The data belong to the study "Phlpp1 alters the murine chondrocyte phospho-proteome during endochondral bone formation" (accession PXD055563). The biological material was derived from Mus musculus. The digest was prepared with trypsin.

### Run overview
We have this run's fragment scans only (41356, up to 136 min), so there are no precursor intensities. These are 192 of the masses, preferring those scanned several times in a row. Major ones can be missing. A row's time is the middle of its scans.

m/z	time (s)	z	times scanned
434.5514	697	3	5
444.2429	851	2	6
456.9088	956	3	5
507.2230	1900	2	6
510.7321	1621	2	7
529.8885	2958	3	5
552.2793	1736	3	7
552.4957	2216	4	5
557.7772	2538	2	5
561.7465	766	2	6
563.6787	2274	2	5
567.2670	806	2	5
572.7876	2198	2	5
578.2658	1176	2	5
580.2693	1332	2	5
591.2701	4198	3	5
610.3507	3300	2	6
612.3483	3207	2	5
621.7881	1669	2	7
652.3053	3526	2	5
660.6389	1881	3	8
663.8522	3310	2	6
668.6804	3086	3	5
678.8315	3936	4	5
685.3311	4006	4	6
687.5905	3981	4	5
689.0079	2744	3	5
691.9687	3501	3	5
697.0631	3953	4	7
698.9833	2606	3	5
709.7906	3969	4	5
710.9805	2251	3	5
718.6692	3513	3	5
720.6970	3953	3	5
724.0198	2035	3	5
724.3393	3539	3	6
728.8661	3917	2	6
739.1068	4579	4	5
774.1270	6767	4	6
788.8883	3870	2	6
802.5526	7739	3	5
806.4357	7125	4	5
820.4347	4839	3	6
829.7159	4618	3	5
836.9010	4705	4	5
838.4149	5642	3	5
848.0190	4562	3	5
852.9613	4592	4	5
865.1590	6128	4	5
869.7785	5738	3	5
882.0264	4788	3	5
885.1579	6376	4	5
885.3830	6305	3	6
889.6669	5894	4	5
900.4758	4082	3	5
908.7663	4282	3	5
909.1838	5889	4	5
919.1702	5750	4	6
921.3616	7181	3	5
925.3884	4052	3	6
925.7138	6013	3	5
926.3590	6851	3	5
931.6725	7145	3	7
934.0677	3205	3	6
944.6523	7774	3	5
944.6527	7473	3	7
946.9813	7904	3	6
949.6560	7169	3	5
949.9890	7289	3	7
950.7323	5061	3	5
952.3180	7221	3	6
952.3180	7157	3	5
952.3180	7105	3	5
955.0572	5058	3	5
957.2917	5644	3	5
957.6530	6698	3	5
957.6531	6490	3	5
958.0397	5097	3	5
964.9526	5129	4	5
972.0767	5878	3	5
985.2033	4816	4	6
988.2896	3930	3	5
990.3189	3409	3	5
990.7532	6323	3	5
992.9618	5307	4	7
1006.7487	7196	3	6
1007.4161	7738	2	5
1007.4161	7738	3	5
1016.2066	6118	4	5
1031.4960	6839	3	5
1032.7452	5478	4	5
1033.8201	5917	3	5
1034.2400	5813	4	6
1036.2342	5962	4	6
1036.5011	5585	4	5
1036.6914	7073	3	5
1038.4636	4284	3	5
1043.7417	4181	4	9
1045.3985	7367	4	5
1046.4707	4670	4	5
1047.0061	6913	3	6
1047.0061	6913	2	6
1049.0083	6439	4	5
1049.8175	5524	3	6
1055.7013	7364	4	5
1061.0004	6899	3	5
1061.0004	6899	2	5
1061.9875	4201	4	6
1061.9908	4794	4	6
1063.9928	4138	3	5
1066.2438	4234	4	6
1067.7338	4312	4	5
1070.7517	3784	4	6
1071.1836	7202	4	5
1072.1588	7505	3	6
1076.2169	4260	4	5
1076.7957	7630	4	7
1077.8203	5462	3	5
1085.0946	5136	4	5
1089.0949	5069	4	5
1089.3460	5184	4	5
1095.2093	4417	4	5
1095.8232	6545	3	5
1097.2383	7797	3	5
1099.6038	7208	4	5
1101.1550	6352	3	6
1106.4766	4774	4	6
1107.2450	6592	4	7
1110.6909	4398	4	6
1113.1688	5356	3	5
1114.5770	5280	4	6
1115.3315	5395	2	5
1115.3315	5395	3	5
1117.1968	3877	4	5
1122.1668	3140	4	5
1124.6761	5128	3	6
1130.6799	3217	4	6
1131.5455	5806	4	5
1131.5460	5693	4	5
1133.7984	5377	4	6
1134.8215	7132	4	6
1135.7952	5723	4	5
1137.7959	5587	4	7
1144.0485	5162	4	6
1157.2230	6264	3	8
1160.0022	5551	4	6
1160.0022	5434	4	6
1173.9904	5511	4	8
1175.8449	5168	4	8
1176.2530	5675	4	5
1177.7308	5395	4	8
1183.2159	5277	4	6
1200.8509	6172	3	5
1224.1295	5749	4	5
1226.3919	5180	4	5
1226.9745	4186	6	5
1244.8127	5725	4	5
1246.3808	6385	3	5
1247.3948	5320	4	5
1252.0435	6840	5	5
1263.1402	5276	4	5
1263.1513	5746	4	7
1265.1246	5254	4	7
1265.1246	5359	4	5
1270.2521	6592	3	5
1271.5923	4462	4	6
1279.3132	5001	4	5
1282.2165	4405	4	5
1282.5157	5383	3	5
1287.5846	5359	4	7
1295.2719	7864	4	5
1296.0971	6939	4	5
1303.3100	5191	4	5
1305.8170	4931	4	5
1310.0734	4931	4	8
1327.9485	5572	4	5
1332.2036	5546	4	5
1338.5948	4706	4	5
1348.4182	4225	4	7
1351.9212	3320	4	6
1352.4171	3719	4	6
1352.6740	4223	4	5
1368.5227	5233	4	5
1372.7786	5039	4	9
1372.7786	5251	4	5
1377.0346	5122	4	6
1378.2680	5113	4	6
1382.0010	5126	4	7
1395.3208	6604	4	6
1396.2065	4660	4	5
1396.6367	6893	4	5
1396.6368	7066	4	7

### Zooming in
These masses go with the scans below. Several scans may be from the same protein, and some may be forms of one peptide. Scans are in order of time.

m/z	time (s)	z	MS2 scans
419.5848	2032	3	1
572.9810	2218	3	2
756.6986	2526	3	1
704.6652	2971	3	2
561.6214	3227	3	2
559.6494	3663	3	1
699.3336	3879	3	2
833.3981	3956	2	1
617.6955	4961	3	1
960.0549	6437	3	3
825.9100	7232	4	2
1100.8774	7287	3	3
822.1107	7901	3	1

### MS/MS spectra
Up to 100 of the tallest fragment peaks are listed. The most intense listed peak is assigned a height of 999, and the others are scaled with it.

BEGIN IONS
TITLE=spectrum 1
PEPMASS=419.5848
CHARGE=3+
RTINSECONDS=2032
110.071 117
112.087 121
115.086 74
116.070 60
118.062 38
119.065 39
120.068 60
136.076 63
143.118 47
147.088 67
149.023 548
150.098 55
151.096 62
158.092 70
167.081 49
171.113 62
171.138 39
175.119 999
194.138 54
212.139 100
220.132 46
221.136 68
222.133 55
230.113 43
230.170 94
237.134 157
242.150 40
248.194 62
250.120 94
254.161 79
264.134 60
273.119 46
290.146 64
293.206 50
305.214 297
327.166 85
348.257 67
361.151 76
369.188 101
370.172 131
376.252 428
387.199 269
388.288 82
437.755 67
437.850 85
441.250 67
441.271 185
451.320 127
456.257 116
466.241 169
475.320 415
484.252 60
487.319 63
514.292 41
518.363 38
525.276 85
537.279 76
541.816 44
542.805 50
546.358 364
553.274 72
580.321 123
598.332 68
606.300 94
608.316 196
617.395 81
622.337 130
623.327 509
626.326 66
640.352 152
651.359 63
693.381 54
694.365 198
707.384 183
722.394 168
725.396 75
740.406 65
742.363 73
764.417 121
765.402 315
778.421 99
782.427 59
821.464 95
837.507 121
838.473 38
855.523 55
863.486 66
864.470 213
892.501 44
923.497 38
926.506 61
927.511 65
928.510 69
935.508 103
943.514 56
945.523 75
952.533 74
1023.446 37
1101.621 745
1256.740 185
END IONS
Likeliest peptide: [TMTpro]-AVAAPRPDR
Estimated confidence: 99%
From: Cold shock domain-containing protein E1 (Csde1, Q91W50)
Explained peaks: y1+ 175.119; y5-NH3+ 623.327; b1+ 376.252; b2+ 475.320; b3+ 546.358; y7-NH3+ 765.402; whole tag 305.214; y3+ 387.199; y8-NH3+ 864.470; y6-NH3+ 694.365; p+ 1256.740; internal-PRPD 466.241; y5+ 640.352; y3-NH3+ 370.172; y5-H2O+ 622.337; y7-H2O+ 764.417; Imm-R-NH3 112.087; y3-H2O+ 369.188; b4+ 617.395; internal-PR 254.161; y1-NH3+ 158.092; a1+ 348.257; y8++ 441.250; y8-H2O+ 863.486; y2+ 290.146; internal-VA 171.113; y7+ 782.427; y6-H2O+ 693.381; internal-VA-CO 143.118; y2-NH3+ 273.119; b8++ 541.816; internal-VAA 242.150; a3+ 518.363

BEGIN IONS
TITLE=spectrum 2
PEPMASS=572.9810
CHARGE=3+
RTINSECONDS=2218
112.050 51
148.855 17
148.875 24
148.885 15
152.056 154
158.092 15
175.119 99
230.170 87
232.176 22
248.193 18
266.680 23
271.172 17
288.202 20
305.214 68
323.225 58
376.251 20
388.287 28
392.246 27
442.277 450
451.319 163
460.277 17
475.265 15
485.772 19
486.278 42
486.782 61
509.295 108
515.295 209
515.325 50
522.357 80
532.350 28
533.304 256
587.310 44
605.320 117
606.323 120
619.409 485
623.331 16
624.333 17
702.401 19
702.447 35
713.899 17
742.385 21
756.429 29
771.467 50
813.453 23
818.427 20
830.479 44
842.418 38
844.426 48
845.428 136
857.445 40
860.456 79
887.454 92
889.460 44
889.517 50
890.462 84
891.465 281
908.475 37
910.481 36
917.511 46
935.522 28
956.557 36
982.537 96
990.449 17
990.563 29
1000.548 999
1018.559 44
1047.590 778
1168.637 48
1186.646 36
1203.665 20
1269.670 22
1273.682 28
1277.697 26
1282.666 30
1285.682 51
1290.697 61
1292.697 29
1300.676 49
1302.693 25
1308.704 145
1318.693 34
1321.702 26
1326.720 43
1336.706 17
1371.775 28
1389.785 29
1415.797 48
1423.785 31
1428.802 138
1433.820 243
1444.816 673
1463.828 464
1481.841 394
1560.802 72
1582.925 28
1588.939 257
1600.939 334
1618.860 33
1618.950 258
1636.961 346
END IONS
Likeliest peptide: [TMTpro]-ARPGSGST[Phospho]PAK[TMTpro]
Estimated confidence: 98%
From: U3 small nucleolar RNA-associated protein 18 homolog (Utp18, Q5SSI6)
Explained peaks: b8-H3PO4+ 1000.548; y3+ 619.409; y1+ 451.319; y5+ 887.454; y2+ 522.357; whole tag 305.214; b2-NH3+ 515.325; a7+ 889.517; b10-H3PO4+ 1168.637; b7+ 917.511; b6+ 830.479; y4-H3PO4+ 702.447; b5-NH3+ 756.429; b2+ 532.350; b6-NH3+ 813.453; b2++ 266.680; b1+ 376.251

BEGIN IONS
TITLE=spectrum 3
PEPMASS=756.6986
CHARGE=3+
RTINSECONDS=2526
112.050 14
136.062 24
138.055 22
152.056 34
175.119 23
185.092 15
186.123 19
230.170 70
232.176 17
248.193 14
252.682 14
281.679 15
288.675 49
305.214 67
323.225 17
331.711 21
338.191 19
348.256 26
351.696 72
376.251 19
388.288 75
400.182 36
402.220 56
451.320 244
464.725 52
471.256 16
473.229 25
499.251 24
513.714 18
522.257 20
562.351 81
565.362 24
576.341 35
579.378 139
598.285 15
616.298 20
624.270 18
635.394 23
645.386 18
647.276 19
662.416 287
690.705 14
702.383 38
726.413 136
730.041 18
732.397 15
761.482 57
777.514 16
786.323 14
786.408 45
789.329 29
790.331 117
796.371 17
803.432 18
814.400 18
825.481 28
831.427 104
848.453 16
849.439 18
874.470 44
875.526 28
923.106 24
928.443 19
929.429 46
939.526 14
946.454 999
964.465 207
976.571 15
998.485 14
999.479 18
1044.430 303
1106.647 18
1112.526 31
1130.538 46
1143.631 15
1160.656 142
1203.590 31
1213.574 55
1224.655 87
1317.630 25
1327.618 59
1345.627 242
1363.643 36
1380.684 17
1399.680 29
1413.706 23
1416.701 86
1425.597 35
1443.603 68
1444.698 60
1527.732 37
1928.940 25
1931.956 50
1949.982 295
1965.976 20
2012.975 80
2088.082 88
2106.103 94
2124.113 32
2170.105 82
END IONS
Likeliest peptide: [TMTpro]-RDGS[Phospho]EDPSTNVM[Oxidation]QK[TMTpro]
Estimated confidence: 99%
From: Nonsense-mediated mRNA decay factor SMG9 (Smg9, Q9DB90)
Explained peaks: b6-H3PO4+ 946.454; b6+ 1044.430; y3-CH4SO+ 662.416; y1+ 451.320; b10-H3PO4+ 1345.627; y8-CH4SO+ 1160.656; y2+ 579.378; y3+ 726.413; b5-H3PO4+ 831.427; y8+ 1224.655; y2-NH3+ 562.351; b4-H3PO4++ 351.696; b10+ 1443.603; whole tag 305.214; b11-H3PO4+ 1444.698; y4-CH4SO+ 761.482; b2++ 288.675; b8-H3PO4+ 1130.538; b4-H3PO4+ 702.383; internal-PSTN 400.182; b2+ 576.341; b10-H2O+ 1425.597; y4+ 825.481; y5-CH4SO+ 875.526; internal-PSTNV 499.251; b9-H3PO4++ 616.298; b7-H3PO4++ 522.257; b6-H2O++ 513.714; b12-H3PO4++ 796.371; y6-CH4SO+ 976.571; internal-PS 185.092; y2-NH3++ 281.679; y5+ 939.526

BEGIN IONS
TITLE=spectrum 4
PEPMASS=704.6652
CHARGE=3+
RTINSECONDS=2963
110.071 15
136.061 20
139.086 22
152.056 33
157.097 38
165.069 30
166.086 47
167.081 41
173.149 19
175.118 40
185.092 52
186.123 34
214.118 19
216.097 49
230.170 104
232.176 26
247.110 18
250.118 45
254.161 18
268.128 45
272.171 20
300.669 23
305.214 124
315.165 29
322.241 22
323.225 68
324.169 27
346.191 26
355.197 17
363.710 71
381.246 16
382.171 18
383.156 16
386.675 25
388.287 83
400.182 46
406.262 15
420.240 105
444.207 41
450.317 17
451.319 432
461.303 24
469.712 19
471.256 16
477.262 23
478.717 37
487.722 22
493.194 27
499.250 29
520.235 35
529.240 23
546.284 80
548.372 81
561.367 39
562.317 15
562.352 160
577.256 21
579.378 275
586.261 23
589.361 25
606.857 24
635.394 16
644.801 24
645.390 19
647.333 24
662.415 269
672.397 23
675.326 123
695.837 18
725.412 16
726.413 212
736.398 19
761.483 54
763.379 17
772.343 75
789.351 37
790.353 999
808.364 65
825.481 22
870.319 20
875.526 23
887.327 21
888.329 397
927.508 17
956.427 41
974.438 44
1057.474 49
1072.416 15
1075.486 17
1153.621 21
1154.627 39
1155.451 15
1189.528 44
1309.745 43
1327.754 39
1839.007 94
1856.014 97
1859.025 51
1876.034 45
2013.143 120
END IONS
Compared with scan 3, this peptide measures about 156.10 Da lighter. Recurring here: that scan's y1+, y2+, y3+ and y4+. Shifted by that mass: scan 3's b2+ to 420.240 (b1+ here), b6+ to 888.329 (b5+ here).
Likeliest peptide: [TMTpro]-DGS[Phospho]EDPSTNVM[Oxidation]QK[TMTpro]
Estimated confidence: 99%
From: Nonsense-mediated mRNA decay factor SMG9 (Smg9, Q9DB90)
Explained peaks: b5-H3PO4+ 790.353; y1+ 451.319; b5+ 888.329; y2+ 579.378; y3-CH4SO+ 662.415; y3+ 726.413; y2-NH3+ 562.352; whole tag 305.214; b4-H3PO4+ 675.326; b1+ 420.240; b3-H3PO4+ 546.284; y3++ 363.710; y4-CH4SO+ 761.483; internal-PS 185.092; internal-TN 216.097; internal-PSTN 400.182; b7-H3PO4+ 974.438; b9-H3PO4+ 1189.528; internal-PS-H2O 167.081; y2-H2O+ 561.367; internal-PS-CO 157.097; internal-NV-CO 186.123; internal-TNV 315.165; internal-PSTNV 499.250; b2+ 477.262; y5-CH4SO+ 875.526; y4+ 825.481; b5-H2O+ 870.319; internal-NV 214.118; internal-VM[Oxidation] 247.110; b8-H3PO4+ 1075.486; y3-NH3++ 355.197; b8-H2O+ 1155.451; b7+ 1072.416

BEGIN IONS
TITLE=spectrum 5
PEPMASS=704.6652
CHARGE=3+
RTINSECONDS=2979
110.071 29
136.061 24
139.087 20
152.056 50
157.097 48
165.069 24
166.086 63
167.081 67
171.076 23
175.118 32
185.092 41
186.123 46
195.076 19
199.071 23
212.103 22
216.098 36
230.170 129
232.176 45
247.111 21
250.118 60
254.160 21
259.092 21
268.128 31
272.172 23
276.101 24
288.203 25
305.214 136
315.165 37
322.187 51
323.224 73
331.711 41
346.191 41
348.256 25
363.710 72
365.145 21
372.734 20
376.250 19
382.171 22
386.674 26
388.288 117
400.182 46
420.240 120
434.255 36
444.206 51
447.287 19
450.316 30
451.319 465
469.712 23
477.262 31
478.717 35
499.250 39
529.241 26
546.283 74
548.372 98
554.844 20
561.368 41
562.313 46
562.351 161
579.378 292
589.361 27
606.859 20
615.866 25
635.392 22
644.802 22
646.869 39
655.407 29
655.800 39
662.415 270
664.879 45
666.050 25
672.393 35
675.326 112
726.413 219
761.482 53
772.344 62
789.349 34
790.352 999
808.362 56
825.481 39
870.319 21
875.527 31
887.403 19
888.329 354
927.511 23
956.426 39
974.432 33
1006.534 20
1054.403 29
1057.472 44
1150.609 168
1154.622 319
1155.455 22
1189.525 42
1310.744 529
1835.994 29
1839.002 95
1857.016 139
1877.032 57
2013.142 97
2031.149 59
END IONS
The same precursor as scan 4 and at about the same time. The peaks in common include that scan's b1+, b2+, b5+, y1+, y2+, y3+, y3++ and y4+.
Likeliest peptide: [TMTpro]-DGS[Phospho]EDPSTNVM[Oxidation]QK[TMTpro]
Estimated confidence: 99%
From: Nonsense-mediated mRNA decay factor SMG9 (Smg9, Q9DB90)
Explained peaks: b5-H3PO4+ 790.352; y1+ 451.319; b5+ 888.329; y2+ 579.378; y3-CH4SO+ 662.415; y3+ 726.413; y2-NH3+ 562.351; whole tag 305.214; b1+ 420.240; b4-H3PO4+ 675.326; b3-H3PO4+ 546.283; y3++ 363.710; internal-PS-H2O 167.081; y4-CH4SO+ 761.482; internal-PS-CO 157.097; internal-PSTN 400.182; b9-H3PO4+ 1189.525; y3-CH4SO++ 331.711; internal-PS 185.092; y2-H2O+ 561.368; y4+ 825.481; internal-PSTNV 499.250; internal-TNV 315.165; internal-TN 216.098; b7-H3PO4+ 974.432; y5-CH4SO+ 875.527; b2+ 477.262; b7-H2O+ 1054.403; internal-M[Oxidation]Q 276.101; b8-H2O+ 1155.455; internal-VM[Oxidation] 247.111; b5-H2O+ 870.319; b6-H3PO4+ 887.403

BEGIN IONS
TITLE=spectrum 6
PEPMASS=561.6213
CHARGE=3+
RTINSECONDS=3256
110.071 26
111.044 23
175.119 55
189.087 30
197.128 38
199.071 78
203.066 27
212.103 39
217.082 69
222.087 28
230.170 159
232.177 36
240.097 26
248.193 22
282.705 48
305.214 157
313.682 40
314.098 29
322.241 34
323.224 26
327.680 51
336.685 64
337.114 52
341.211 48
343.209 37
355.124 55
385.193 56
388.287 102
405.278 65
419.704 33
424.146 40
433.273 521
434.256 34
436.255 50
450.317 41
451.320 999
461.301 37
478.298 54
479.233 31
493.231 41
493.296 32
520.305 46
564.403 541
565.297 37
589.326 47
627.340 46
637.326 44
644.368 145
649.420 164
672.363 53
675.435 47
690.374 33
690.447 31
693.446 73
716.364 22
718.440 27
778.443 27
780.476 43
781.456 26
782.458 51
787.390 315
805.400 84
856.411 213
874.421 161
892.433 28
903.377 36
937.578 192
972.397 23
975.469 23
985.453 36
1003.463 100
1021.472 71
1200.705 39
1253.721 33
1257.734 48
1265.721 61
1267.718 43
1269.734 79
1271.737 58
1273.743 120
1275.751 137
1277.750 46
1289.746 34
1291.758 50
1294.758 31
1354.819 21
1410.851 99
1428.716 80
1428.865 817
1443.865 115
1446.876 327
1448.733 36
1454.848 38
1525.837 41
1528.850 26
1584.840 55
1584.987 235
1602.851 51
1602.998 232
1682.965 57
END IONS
Likeliest peptide: [TMTpro]-QSS[Phospho]TDSELK[TMTpro]
Estimated confidence: 90%
Lower-ranked matches: [TMTpro]-QSST[Phospho]DSELK[TMTpro] - 10%
From: R3H domain-containing protein 2 (R3hdm2, Q80TM6)
Explained peaks (best match): y1+ 451.320; y2+ 564.403; b1+ 433.273; whole tag 305.214; b5-H3PO4+ 805.400; y3+ 693.446; b7-H3PO4+ 1021.472; a1+ 405.278; y2++ 282.705; y3-H2O+ 675.435; b3-H3PO4+ 589.326; b2+ 520.305; y4+ 780.476; b5+ 903.377; b4-H3PO4+ 690.374; b6-H3PO4+ 892.433; b6-H2O+ 972.397

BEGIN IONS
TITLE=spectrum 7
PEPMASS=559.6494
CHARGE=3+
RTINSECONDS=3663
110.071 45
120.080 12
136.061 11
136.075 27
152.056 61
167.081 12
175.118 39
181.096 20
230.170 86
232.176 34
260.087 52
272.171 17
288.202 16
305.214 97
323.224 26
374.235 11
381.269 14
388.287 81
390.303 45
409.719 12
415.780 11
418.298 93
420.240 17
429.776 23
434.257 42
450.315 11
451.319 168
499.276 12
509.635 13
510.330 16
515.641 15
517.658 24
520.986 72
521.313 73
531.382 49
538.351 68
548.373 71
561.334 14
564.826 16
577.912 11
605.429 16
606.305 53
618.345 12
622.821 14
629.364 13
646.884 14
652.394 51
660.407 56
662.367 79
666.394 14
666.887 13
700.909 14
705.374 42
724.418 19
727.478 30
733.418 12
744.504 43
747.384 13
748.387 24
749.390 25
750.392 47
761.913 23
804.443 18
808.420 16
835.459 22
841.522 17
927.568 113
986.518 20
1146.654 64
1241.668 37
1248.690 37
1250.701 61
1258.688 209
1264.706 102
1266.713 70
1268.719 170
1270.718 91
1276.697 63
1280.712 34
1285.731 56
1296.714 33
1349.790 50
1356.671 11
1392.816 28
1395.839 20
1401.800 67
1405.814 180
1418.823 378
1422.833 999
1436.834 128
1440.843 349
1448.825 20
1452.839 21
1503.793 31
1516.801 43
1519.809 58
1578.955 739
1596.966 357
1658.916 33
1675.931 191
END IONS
Likeliest peptide: [TMTpro]-LLGRNS[Phospho]NSK[TMTpro]
Estimated confidence: 90%
From: Cold shock domain-containing protein E1 (Csde1, Q91W50)
Explained peaks: y1+ 451.319; b6-H3PO4+ 927.568; whole tag 305.214; b1+ 418.298; b7-H3PO4++ 521.313; y2+ 538.351; y3+ 652.394; b2+ 531.382; a1+ 390.303; b4+ 744.504; b4-NH3+ 727.478; b5++ 429.776; y5-H3PO4+ 835.459; b5-NH3+ 841.522; b8-H3PO4++ 564.826

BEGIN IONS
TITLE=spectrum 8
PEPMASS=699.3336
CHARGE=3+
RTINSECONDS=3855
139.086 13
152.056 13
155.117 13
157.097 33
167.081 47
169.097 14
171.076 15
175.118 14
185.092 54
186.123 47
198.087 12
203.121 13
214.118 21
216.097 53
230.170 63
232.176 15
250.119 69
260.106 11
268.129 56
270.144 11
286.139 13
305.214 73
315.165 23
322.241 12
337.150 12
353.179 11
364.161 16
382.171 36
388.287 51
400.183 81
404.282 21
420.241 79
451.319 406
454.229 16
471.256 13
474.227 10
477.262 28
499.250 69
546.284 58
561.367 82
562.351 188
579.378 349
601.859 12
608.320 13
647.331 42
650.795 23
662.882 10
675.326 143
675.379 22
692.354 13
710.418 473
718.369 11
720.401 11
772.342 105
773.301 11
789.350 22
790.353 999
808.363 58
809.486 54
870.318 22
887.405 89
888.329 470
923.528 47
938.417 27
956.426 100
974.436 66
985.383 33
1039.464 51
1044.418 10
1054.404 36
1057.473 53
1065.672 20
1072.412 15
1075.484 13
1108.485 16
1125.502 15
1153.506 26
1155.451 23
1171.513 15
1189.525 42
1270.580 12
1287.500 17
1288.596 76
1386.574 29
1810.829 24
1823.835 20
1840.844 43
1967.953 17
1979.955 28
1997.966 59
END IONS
Against scan 4, this peptide measures about 15.99 Da lighter. The peaks in common include that scan's b1+, b2+, b5+, b7+, y1+ and y2+. Moved by the same mass: scan 4's y3+ to 710.418, y4+ to 809.486.
Likeliest peptide: [TMTpro]-DGS[Phospho]EDPSTNVMQK[TMTpro]
Estimated confidence: 99%
From: Nonsense-mediated mRNA decay factor SMG9 (Smg9, Q9DB90)
Explained peaks: b5-H3PO4+ 790.353; y3+ 710.418; b5+ 888.329; y1+ 451.319; y2+ 579.378; y2-NH3+ 562.351; b4-H3PO4+ 675.326; b6-H3PO4+ 887.405; y2-H2O+ 561.367; internal-PSTN 400.183; b1+ 420.241; b10-H3PO4+ 1288.596; whole tag 305.214; internal-PSTNV 499.250; b7-H3PO4+ 974.436; b3-H3PO4+ 546.284; internal-PST-H2O 268.129; internal-PS 185.092; y4+ 809.486; internal-TN 216.097; y5+ 923.528; internal-PS-H2O 167.081; internal-NV-CO 186.123; b9-H3PO4+ 1189.525; b7-H2O+ 1054.404; internal-PS-CO 157.097; b6+ 985.383; b10+ 1386.574; b2+ 477.262; b8-H2O+ 1155.451; internal-TNV 315.165; b5-H2O+ 870.318; internal-NV 214.118; b9+ 1287.500; b7+ 1072.412; b8-H3PO4+ 1075.484; internal-PST 286.139; internal-TN-H2O 198.087; internal-MQ 260.106; b4+ 773.301; a7+ 1044.418

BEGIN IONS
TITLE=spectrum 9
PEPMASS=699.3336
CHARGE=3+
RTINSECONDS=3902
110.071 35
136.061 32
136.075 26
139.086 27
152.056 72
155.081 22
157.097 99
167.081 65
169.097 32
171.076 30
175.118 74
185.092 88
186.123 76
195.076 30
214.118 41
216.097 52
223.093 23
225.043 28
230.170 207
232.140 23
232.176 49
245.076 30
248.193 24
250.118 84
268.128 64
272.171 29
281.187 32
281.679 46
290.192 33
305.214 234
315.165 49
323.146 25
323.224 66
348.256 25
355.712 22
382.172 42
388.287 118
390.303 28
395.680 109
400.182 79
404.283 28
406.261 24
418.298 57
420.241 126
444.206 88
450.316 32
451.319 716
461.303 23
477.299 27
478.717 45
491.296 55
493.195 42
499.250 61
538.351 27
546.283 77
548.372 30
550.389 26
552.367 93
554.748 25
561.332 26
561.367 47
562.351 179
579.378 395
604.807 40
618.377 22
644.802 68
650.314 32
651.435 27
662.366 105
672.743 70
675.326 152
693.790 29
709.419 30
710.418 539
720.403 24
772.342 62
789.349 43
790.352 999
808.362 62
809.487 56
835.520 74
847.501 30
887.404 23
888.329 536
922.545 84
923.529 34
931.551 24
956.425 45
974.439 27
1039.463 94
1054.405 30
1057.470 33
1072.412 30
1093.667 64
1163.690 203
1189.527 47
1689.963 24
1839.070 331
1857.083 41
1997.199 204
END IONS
The same precursor as scan 8. The peaks in common include that scan's b1+, b5+, b7+, y1+, y2+, y3+, y4+ and y5+.
Likeliest peptide: [TMTpro]-DGS[Phospho]EDPSTNVMQK[TMTpro]
Estimated confidence: 99%
From: Nonsense-mediated mRNA decay factor SMG9 (Smg9, Q9DB90)
Explained peaks: b5-H3PO4+ 790.352; y1+ 451.319; y3+ 710.418; b5+ 888.329; y2+ 579.378; whole tag 305.214; y2-NH3+ 562.351; b4-H3PO4+ 675.326; b1+ 420.241; internal-PS-CO 157.097; internal-PS 185.092; internal-PSTN 400.182; b3-H3PO4+ 546.283; internal-NV-CO 186.123; internal-PS-H2O 167.081; internal-PSTNV 499.250; y4+ 809.487; internal-TN 216.097; internal-TNV 315.165; y2-H2O+ 561.367; b9-H3PO4+ 1189.527; y2-NH3++ 281.679; internal-NV 214.118; y5+ 923.529; y2++ 290.192; b7+ 1072.412; internal-ED 245.076; b7-H2O+ 1054.405; b7-H3PO4+ 974.439; b6-H3PO4+ 887.404; y3++ 355.712

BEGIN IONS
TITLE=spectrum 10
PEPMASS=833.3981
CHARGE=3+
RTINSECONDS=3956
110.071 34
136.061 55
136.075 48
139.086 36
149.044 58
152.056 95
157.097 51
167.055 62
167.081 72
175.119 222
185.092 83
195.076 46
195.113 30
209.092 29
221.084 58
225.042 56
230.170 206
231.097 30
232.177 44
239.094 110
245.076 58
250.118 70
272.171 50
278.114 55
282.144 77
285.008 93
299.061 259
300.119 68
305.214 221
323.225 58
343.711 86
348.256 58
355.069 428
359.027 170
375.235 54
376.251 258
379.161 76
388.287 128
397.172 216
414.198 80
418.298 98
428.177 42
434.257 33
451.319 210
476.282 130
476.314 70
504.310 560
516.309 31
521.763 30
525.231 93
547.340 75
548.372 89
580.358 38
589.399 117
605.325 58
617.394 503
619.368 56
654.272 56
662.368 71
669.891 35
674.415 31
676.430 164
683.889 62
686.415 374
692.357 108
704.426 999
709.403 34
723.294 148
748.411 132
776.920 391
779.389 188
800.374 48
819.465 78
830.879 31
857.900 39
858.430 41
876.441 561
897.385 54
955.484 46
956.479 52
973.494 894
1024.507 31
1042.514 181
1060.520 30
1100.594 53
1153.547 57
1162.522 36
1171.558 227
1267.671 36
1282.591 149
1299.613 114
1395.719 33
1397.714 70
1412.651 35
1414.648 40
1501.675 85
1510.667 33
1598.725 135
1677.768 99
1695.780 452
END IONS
Likeliest peptide: [TMTpro]-AQLSPPSDQES[Phospho]PPSSETSIR at M+1
Estimated confidence: 99%
From: Chloride channel protein 2 (Clcn2, Q9R0A1)
Explained peaks: b4+ 704.426; y9+ 973.494; y8+ 876.441; b2+ 504.310; b3+ 617.394; y16-H3PO4+ 1695.780; b4-H2O+ 686.415; b1+ 376.251; y11-H3PO4+ 1171.558; y1+ 175.119; whole tag 305.214; internal-PPSD 397.172; y7+ 779.389; y10-H3PO4+ 1042.514; a4+ 676.430; y15-H3PO4+ 1598.725; y4+ 476.282; a3+ 589.399; y12-H3PO4+ 1299.613; y6+ 692.357; internal-PPSDQ 525.231; y14-H3PO4+ 1501.675; internal-SP 185.092; internal-SPP 282.144; internal-SP-H2O 167.081; a2+ 476.314; internal-PSD 300.119; a1+ 348.256; y5+ 605.325; internal-PPSDQE 654.272; y3+ 375.235; y16++ 897.385; b8+ 1100.594; y9-H2O+ iso1 956.479; internal-SP-CO 157.097; y9-H2O+ 955.484; internal-PSDQ 428.177; y8-H2O+ 858.430; y13-H3PO4+ 1414.648; y10-H3PO4++ 521.763; internal-PP 195.113; internal-ET 231.097

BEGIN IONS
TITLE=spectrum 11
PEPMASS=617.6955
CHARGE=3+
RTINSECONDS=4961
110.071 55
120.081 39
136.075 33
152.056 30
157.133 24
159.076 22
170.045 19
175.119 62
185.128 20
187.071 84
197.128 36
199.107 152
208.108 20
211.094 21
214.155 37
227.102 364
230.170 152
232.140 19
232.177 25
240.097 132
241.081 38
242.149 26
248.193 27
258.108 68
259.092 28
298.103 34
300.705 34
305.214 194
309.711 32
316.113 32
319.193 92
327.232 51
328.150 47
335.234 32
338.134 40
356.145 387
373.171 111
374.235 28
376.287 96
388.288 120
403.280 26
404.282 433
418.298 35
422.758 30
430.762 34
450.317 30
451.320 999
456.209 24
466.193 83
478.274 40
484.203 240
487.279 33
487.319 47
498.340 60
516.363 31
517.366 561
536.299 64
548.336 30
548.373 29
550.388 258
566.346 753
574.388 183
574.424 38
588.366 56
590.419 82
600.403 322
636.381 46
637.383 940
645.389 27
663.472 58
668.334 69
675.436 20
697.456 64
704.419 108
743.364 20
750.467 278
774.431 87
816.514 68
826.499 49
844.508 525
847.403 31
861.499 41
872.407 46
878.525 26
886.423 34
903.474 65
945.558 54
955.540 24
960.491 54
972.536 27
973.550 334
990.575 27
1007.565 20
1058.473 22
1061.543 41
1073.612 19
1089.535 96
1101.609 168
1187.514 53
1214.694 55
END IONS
Likeliest peptide: [TMTpro]-VLTPEEQLADK[TMTpro]
Estimated confidence: 99%
From: Eukaryotic translation initiation factor 3 subunit J-A (Eif3j1, Q3UGC7) (or a close relative)
Explained peaks: y1+ 451.320; y3+ 637.383; y2+ 566.346; b2+ 517.366; b5+ 844.508; b1+ 404.282; internal-PEE 356.145; internal-PE 227.102; b6+ 973.550; b3-H2O+ 600.403; y4+ 750.467; internal-PEEQ 484.203; whole tag 305.214; b7+ 1101.609; internal-TP 199.107; internal-EQ-H2O 240.097; a1+ 376.287; y3++ 319.193; internal-AD 187.071; a3+ 590.419; a5+ 816.514; internal-EQ 258.108; b4-H2O+ 697.456; b8+ 1214.694; a6+ 945.558; b5-H2O+ 826.499; internal-TPE 328.150; y5-NH3+ 861.499; internal-PEE-H2O 338.134; internal-EE-H2O 241.081; internal-QL-CO 214.155; y5-H2O++ 430.762; y2-H2O+ 548.336; internal-EE 259.092; y5+ 878.525; internal-QL 242.149; b6-H2O+ 955.540; internal-LA-CO 157.133; internal-AD-CO 159.076; y6+ 1007.565; internal-LA 185.128; a7+ 1073.612

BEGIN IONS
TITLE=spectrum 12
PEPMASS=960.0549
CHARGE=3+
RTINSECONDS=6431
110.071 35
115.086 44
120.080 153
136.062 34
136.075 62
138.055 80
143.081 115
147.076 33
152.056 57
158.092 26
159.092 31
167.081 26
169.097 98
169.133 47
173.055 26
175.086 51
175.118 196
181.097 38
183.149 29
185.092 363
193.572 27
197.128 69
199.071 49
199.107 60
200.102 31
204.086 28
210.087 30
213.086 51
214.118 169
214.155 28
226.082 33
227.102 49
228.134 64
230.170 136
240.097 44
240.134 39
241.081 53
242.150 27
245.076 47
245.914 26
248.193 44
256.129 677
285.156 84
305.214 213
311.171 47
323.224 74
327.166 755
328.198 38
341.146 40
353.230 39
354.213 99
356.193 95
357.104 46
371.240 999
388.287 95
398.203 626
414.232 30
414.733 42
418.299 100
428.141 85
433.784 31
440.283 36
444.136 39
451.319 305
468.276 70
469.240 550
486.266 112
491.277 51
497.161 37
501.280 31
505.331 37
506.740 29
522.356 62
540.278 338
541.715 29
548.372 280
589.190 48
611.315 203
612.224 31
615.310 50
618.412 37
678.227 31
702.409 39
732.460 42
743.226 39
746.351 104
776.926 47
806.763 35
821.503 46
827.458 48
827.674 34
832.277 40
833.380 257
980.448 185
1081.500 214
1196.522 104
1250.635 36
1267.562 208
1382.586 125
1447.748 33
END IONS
Likeliest peptide: [Acetyl]-AAAAAAAAAAGDSDS[Phospho]W[Oxidation]DADTFSMEDPVR
Estimated confidence: 99%
From: Eukaryotic translation initiation factor 3 subunit J-A (Eif3j1, Q3UGC7) (or a close relative)
Explained peaks: y3+ 371.240; b4+ 327.166; b3+ 256.129; b5+ 398.203; b6+ 469.240; b2+ 185.092; b7+ 540.278; y7+ 833.380; y9+ 1081.500; y11+ 1267.562; b8+ 611.315; y1+ 175.118; y8+ 980.448; internal-AAA 214.118; Imm-F 120.080; y12+ 1382.586; internal-AA 143.081; y4+ 486.266; y6+ 746.351; y10+ 1196.522; y3-NH3+ 354.213; internal-AAAA 285.156; internal-PV 197.128; a3+ 228.134; internal-DP 213.086; y5+ 615.310; internal-PV-CO 169.133; internal-ED 245.076; internal-AA-CO 115.086; y3-H2O+ 353.230; Imm-W 159.092; internal-AAG 200.102; y1-NH3+ 158.092; b2-H2O+ 167.081; internal-GD 173.055

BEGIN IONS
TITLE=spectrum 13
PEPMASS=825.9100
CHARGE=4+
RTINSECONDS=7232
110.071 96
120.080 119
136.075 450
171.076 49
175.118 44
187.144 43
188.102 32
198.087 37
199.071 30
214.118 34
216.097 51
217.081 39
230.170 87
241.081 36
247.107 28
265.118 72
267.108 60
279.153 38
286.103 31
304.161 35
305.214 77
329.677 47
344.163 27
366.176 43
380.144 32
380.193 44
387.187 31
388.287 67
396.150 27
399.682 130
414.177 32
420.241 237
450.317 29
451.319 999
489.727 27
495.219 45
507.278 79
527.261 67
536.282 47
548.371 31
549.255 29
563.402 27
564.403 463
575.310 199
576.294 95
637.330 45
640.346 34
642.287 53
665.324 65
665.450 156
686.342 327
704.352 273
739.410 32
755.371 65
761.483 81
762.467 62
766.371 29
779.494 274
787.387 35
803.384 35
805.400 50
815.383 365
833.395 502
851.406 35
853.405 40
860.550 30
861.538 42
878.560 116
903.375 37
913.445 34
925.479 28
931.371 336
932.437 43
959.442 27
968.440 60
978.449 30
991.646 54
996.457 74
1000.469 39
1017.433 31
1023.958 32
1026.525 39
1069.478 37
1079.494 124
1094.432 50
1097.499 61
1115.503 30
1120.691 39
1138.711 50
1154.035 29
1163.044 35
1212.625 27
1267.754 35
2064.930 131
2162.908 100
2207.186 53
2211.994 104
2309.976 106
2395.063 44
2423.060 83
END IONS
Likeliest peptide: [TMTpro]-DSS[Phospho]QEYTDSTGIDLHEFLVNTLK[TMTpro]
Estimated confidence: 95%
Lower-ranked matches: [TMTpro]-DS[Phospho]SQEYTDSTGIDLHEFLVNTLK[TMTpro] - 5%
From: R3H domain-containing protein 2 (R3hdm2, Q80TM6)
Explained peaks (best match): y1+ 451.319; b5-H3PO4+ 833.395; y2+ 564.403; Imm-Y 136.075; b5+ 931.371; y4+ 779.494; b4-H3PO4+ 704.352; b1+ 420.241; y3+ 665.450; b16-H3PO4+ 2064.930; Imm-F 120.080; y5+ 878.560; b17+ 2309.976; b17-H3PO4+ 2211.994; b16+ 2162.908; Imm-H 110.071; b3-H3PO4+ 576.294; b18+ 2423.060; y4-H2O+ 761.483; b2+ 507.278; whole tag 305.214; b6-H3PO4+ 996.457; internal-YT 265.118; internal-LHEF 527.261; y4-NH3+ 762.467; b7-H3PO4+ 1097.499; internal-HE 267.108; b15-H3PO4++ 968.440; y6+ 991.646; y17+ 2207.186; internal-NT 216.097; b6+ 1094.432; y7+ 1138.711; internal-DLHE 495.219; internal-LHE 380.193; a18+ 2395.063; internal-DLH 366.176; y5-NH3+ 861.538; internal-TD 217.081; internal-NT-H2O 198.087; a5+ 903.375; y8+ 1267.754; b18-H3PO4++ 1163.044; internal-VN 214.118; internal-HEF 414.177; internal-YTD 380.144; internal-NT-CO 188.102; b15++ 1017.433; internal-TGID 387.187; internal-TD-H2O 199.071; y5-H2O+ 860.550; internal-YT-H2O 247.107

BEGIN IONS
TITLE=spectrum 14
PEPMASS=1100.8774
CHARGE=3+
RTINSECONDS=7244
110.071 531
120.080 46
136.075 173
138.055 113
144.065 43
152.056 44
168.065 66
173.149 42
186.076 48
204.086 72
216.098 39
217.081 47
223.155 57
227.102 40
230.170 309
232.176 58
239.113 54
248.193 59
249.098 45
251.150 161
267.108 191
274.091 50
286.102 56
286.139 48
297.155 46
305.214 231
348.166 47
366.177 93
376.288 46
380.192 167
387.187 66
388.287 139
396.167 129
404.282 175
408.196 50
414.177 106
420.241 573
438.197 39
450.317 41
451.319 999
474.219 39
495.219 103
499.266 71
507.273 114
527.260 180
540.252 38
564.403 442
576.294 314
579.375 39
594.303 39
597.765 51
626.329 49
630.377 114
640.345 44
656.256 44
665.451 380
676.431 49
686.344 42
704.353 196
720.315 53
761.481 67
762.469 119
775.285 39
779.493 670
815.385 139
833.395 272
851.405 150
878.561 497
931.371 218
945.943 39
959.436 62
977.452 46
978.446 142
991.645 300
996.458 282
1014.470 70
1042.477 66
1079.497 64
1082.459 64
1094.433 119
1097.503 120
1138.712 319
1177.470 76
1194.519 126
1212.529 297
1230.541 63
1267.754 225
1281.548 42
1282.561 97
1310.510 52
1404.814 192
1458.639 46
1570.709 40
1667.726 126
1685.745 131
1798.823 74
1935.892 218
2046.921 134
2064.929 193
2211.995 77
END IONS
The same neutral mass as scan 13, at another charge and at about the same time. Recurring here: scan 13's y1+, y2+, y3+, y4+, y5+, y6+, y7+ and y8+.
Likeliest peptide: [TMTpro]-DSS[Phospho]QEYTDSTGIDLHEFLVNTLK[TMTpro]
Estimated confidence: 95%
From: R3H domain-containing protein 2 (R3hdm2, Q80TM6)
Explained peaks: y1+ 451.319; y4+ 779.493; b1+ 420.241; Imm-H 110.071; y5+ 878.561; y2+ 564.403; y3+ 665.451; y7+ 1138.712; b3-H3PO4+ 576.294; y6+ 991.645; b8-H3PO4+ 1212.529; b6-H3PO4+ 996.458; b5-H3PO4+ 833.395; whole tag 305.214; y8+ 1267.754; b15-H3PO4+ 1935.892; b5+ 931.371; b4-H3PO4+ 704.353; b16-H3PO4+ 2064.929; y9+ 1404.814; internal-HE 267.108; internal-LHEF 527.260; Imm-Y 136.075; internal-LHE 380.192; internal-LH 251.150; b13-H3PO4+ 1685.745; internal-HEF-H2O 396.167; b7-H3PO4+ 1097.503; y4-NH3+ 762.469; b6+ 1094.433; b2+ 507.273; internal-HEF 414.177; internal-DLHE 495.219; internal-DLH 366.177; b17-H3PO4+ 2211.995; b7-H2O+ 1177.470; b14-H3PO4+ 1798.823; y4-H2O+ 761.481; internal-TGID 387.187; internal-LH-CO 223.155; internal-HE-CO 239.113; b8+ 1310.510; internal-GID 286.139; internal-TD 217.081; Imm-F 120.080; internal-HE-H2O 249.098; b3-H2O+ 656.256; b12-H3PO4+ 1570.709; internal-NT 216.098

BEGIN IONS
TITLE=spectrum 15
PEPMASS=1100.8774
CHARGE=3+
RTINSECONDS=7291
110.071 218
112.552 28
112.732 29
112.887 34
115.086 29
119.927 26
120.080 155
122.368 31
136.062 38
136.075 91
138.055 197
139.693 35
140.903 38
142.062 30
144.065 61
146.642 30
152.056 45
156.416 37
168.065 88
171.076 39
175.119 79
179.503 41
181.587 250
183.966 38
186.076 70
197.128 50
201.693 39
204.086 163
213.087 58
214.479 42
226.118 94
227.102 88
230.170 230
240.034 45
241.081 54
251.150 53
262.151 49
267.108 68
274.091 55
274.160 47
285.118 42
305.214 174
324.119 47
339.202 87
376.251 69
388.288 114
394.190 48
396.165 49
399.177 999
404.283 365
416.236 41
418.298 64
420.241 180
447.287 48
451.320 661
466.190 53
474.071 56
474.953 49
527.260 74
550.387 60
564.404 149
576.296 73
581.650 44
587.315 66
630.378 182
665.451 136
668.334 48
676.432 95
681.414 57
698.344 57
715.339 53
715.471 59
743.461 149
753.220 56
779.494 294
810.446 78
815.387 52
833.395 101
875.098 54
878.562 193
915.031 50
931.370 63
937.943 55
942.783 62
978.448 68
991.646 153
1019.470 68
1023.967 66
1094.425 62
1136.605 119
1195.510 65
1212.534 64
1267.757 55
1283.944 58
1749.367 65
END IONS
The same precursor as scan 14. Recurring here: that scan's b5+, y1+, y2+, y3+, y4+, y5+, y6+ and y8+.
Likeliest peptide: [TMTpro]-DSS[Phospho]QEYTDSTGIDLHEFLVNTLK[TMTpro]
Estimated confidence: 70%
Lower-ranked matches: [TMTpro]-DS[Phospho]SQEYTDSTGIDLHEFLVNTLK[TMTpro] - 30%
From: R3H domain-containing protein 2 (R3hdm2, Q80TM6)
Explained peaks (best match): y1+ 451.320; y4+ 779.494; Imm-H 110.071; y5+ 878.562; b1+ 420.241; whole tag 305.214; Imm-F 120.080; y6+ 991.646; y2+ 564.404; y3+ 665.451; b5-H3PO4+ 833.395; Imm-Y 136.075; internal-LHEF 527.260; b3-H3PO4+ 576.296; b8-H3PO4+ 1212.534; b5+ 931.370; y8+ 1267.757

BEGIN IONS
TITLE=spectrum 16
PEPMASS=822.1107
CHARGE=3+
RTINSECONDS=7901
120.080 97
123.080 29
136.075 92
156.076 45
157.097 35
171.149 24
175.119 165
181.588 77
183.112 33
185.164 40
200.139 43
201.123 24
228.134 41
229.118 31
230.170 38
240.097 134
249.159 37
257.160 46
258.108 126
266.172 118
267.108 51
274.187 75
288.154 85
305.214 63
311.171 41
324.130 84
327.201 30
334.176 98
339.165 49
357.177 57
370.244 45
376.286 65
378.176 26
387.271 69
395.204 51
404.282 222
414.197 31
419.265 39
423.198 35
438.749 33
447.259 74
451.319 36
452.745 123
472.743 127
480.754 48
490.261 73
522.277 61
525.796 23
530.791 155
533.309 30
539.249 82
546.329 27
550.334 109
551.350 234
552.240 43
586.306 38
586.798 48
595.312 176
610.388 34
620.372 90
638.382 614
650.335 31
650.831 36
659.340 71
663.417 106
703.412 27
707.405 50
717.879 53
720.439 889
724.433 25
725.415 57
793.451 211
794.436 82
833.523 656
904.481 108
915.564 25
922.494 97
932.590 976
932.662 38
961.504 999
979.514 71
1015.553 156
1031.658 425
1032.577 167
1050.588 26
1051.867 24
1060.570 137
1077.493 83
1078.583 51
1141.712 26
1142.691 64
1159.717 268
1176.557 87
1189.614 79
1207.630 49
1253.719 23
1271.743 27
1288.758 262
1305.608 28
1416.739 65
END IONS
Likeliest peptide: [TMTpro]-VFSSS[Phospho]QGVEQVVLGLYIVR
Estimated confidence: 95%
From: U6 snRNA-associated Sm-like protein LSm8 (Lsm8, Q6ZWM4)
Explained peaks: y8+ 932.590; y6+ 720.439; y7+ 833.523; b3+ 638.382; y9+ 1031.658; y10+ 1159.717; y11+ 1288.758; b2+ 551.350; b1+ 404.282; y1+ 175.119; internal-EQ-H2O 240.097; internal-EQ 258.108; y4+ 550.334; y5+ 663.417; internal-GLY 334.176; Imm-F 120.080; b6-H3PO4+ 922.494; Imm-Y 136.075; b3-H2O+ 620.372; b8+ 1176.557; b7+ 1077.493; b5-H3PO4+ 794.436; y2+ 274.187; internal-LGLY 447.259; b7-H3PO4+ 979.514; y3+ 387.271; a1+ 376.286; y10-NH3+ 1142.691; whole tag 305.214; b4+ 725.415; internal-VEQ 357.177; b8-H3PO4+ 1078.583; b4-H2O+ 707.405; internal-VEQ-H2O 339.165; b9-H3PO4+ 1207.630; y2-NH3+ 257.160; y3-NH3+ 370.244; internal-QV-CO 200.139; internal-QV 228.134; internal-GV 157.097; a3+ 610.388; internal-VE 229.118; internal-QGVE 414.197; y4-NH3+ 533.309; internal-QVV 327.201; b9+ 1305.608; y11-NH3+ 1271.743; y6-NH3+ 703.412; y8-NH3+ 915.564; internal-VE-CO 201.123

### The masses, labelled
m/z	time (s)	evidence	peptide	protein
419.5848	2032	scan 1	[TMTpro]-AVAAPRPDR	Csde1
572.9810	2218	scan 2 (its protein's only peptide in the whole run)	[TMTpro]-ARPGSGST[Phospho]PAK[TMTpro]	Utp18 (rests on one peptide)
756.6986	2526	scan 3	[TMTpro]-RDGS[Phospho]EDPSTNVM[Oxidation]QK[TMTpro]	Smg9
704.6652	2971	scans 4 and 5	[TMTpro]-DGS[Phospho]EDPSTNVM[Oxidation]QK[TMTpro]	Smg9
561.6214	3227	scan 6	[TMTpro]-QSS[Phospho]TDSELK[TMTpro] (site uncertain)	R3hdm2
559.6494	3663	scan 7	[TMTpro]-LLGRNS[Phospho]NSK[TMTpro]	Csde1
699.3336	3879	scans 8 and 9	[TMTpro]-DGS[Phospho]EDPSTNVMQK[TMTpro]	Smg9
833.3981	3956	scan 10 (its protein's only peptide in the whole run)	[TMTpro]-AQLSPPSDQES[Phospho]PPSSETSIR at M+1	Clcn2 (rests on one peptide)
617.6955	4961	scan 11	[TMTpro]-VLTPEEQLADK[TMTpro]	Eif3j1 (or a close relative)
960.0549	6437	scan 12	[Acetyl]-AAAAAAAAAAGDSDS[Phospho]W[Oxidation]DADTFSMEDPVR	Eif3j1 (or a close relative)
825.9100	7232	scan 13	[TMTpro]-DSS[Phospho]QEYTDSTGIDLHEFLVNTLK[TMTpro] (site uncertain)	R3hdm2
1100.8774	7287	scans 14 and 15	[TMTpro]-DSS[Phospho]QEYTDSTGIDLHEFLVNTLK[TMTpro]	R3hdm2
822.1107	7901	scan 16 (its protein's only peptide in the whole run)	[TMTpro]-VFSSS[Phospho]QGVEQVVLGLYIVR	Lsm8 (rests on one peptide)

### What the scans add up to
- Scans 1 and 7: 2 peptides of Cold shock domain-containing protein E1 (Csde1, Q91W50). These scans cover residues 509-517 and 744-752 of its 798 residues.
- Scans 3, 4, 5, 8 and 9: 2 peptides of Nonsense-mediated mRNA decay factor SMG9 (Smg9, Q9DB90). These scans cover residues 50-63 of its 520 residues.
- Scans 6, 13, 14 and 15: 2 peptides of R3H domain-containing protein 2 (R3hdm2, Q80TM6). These scans cover residues 141-163 and 345-353 of its 1044 residues.
- Scans 11 and 12: 2 peptides of Eukaryotic translation initiation factor 3 subunit J-A (Eif3j1, Q3UGC7). These scans cover residues 2-29 and 110-120 of its 261 residues. Each could also come from a close relative.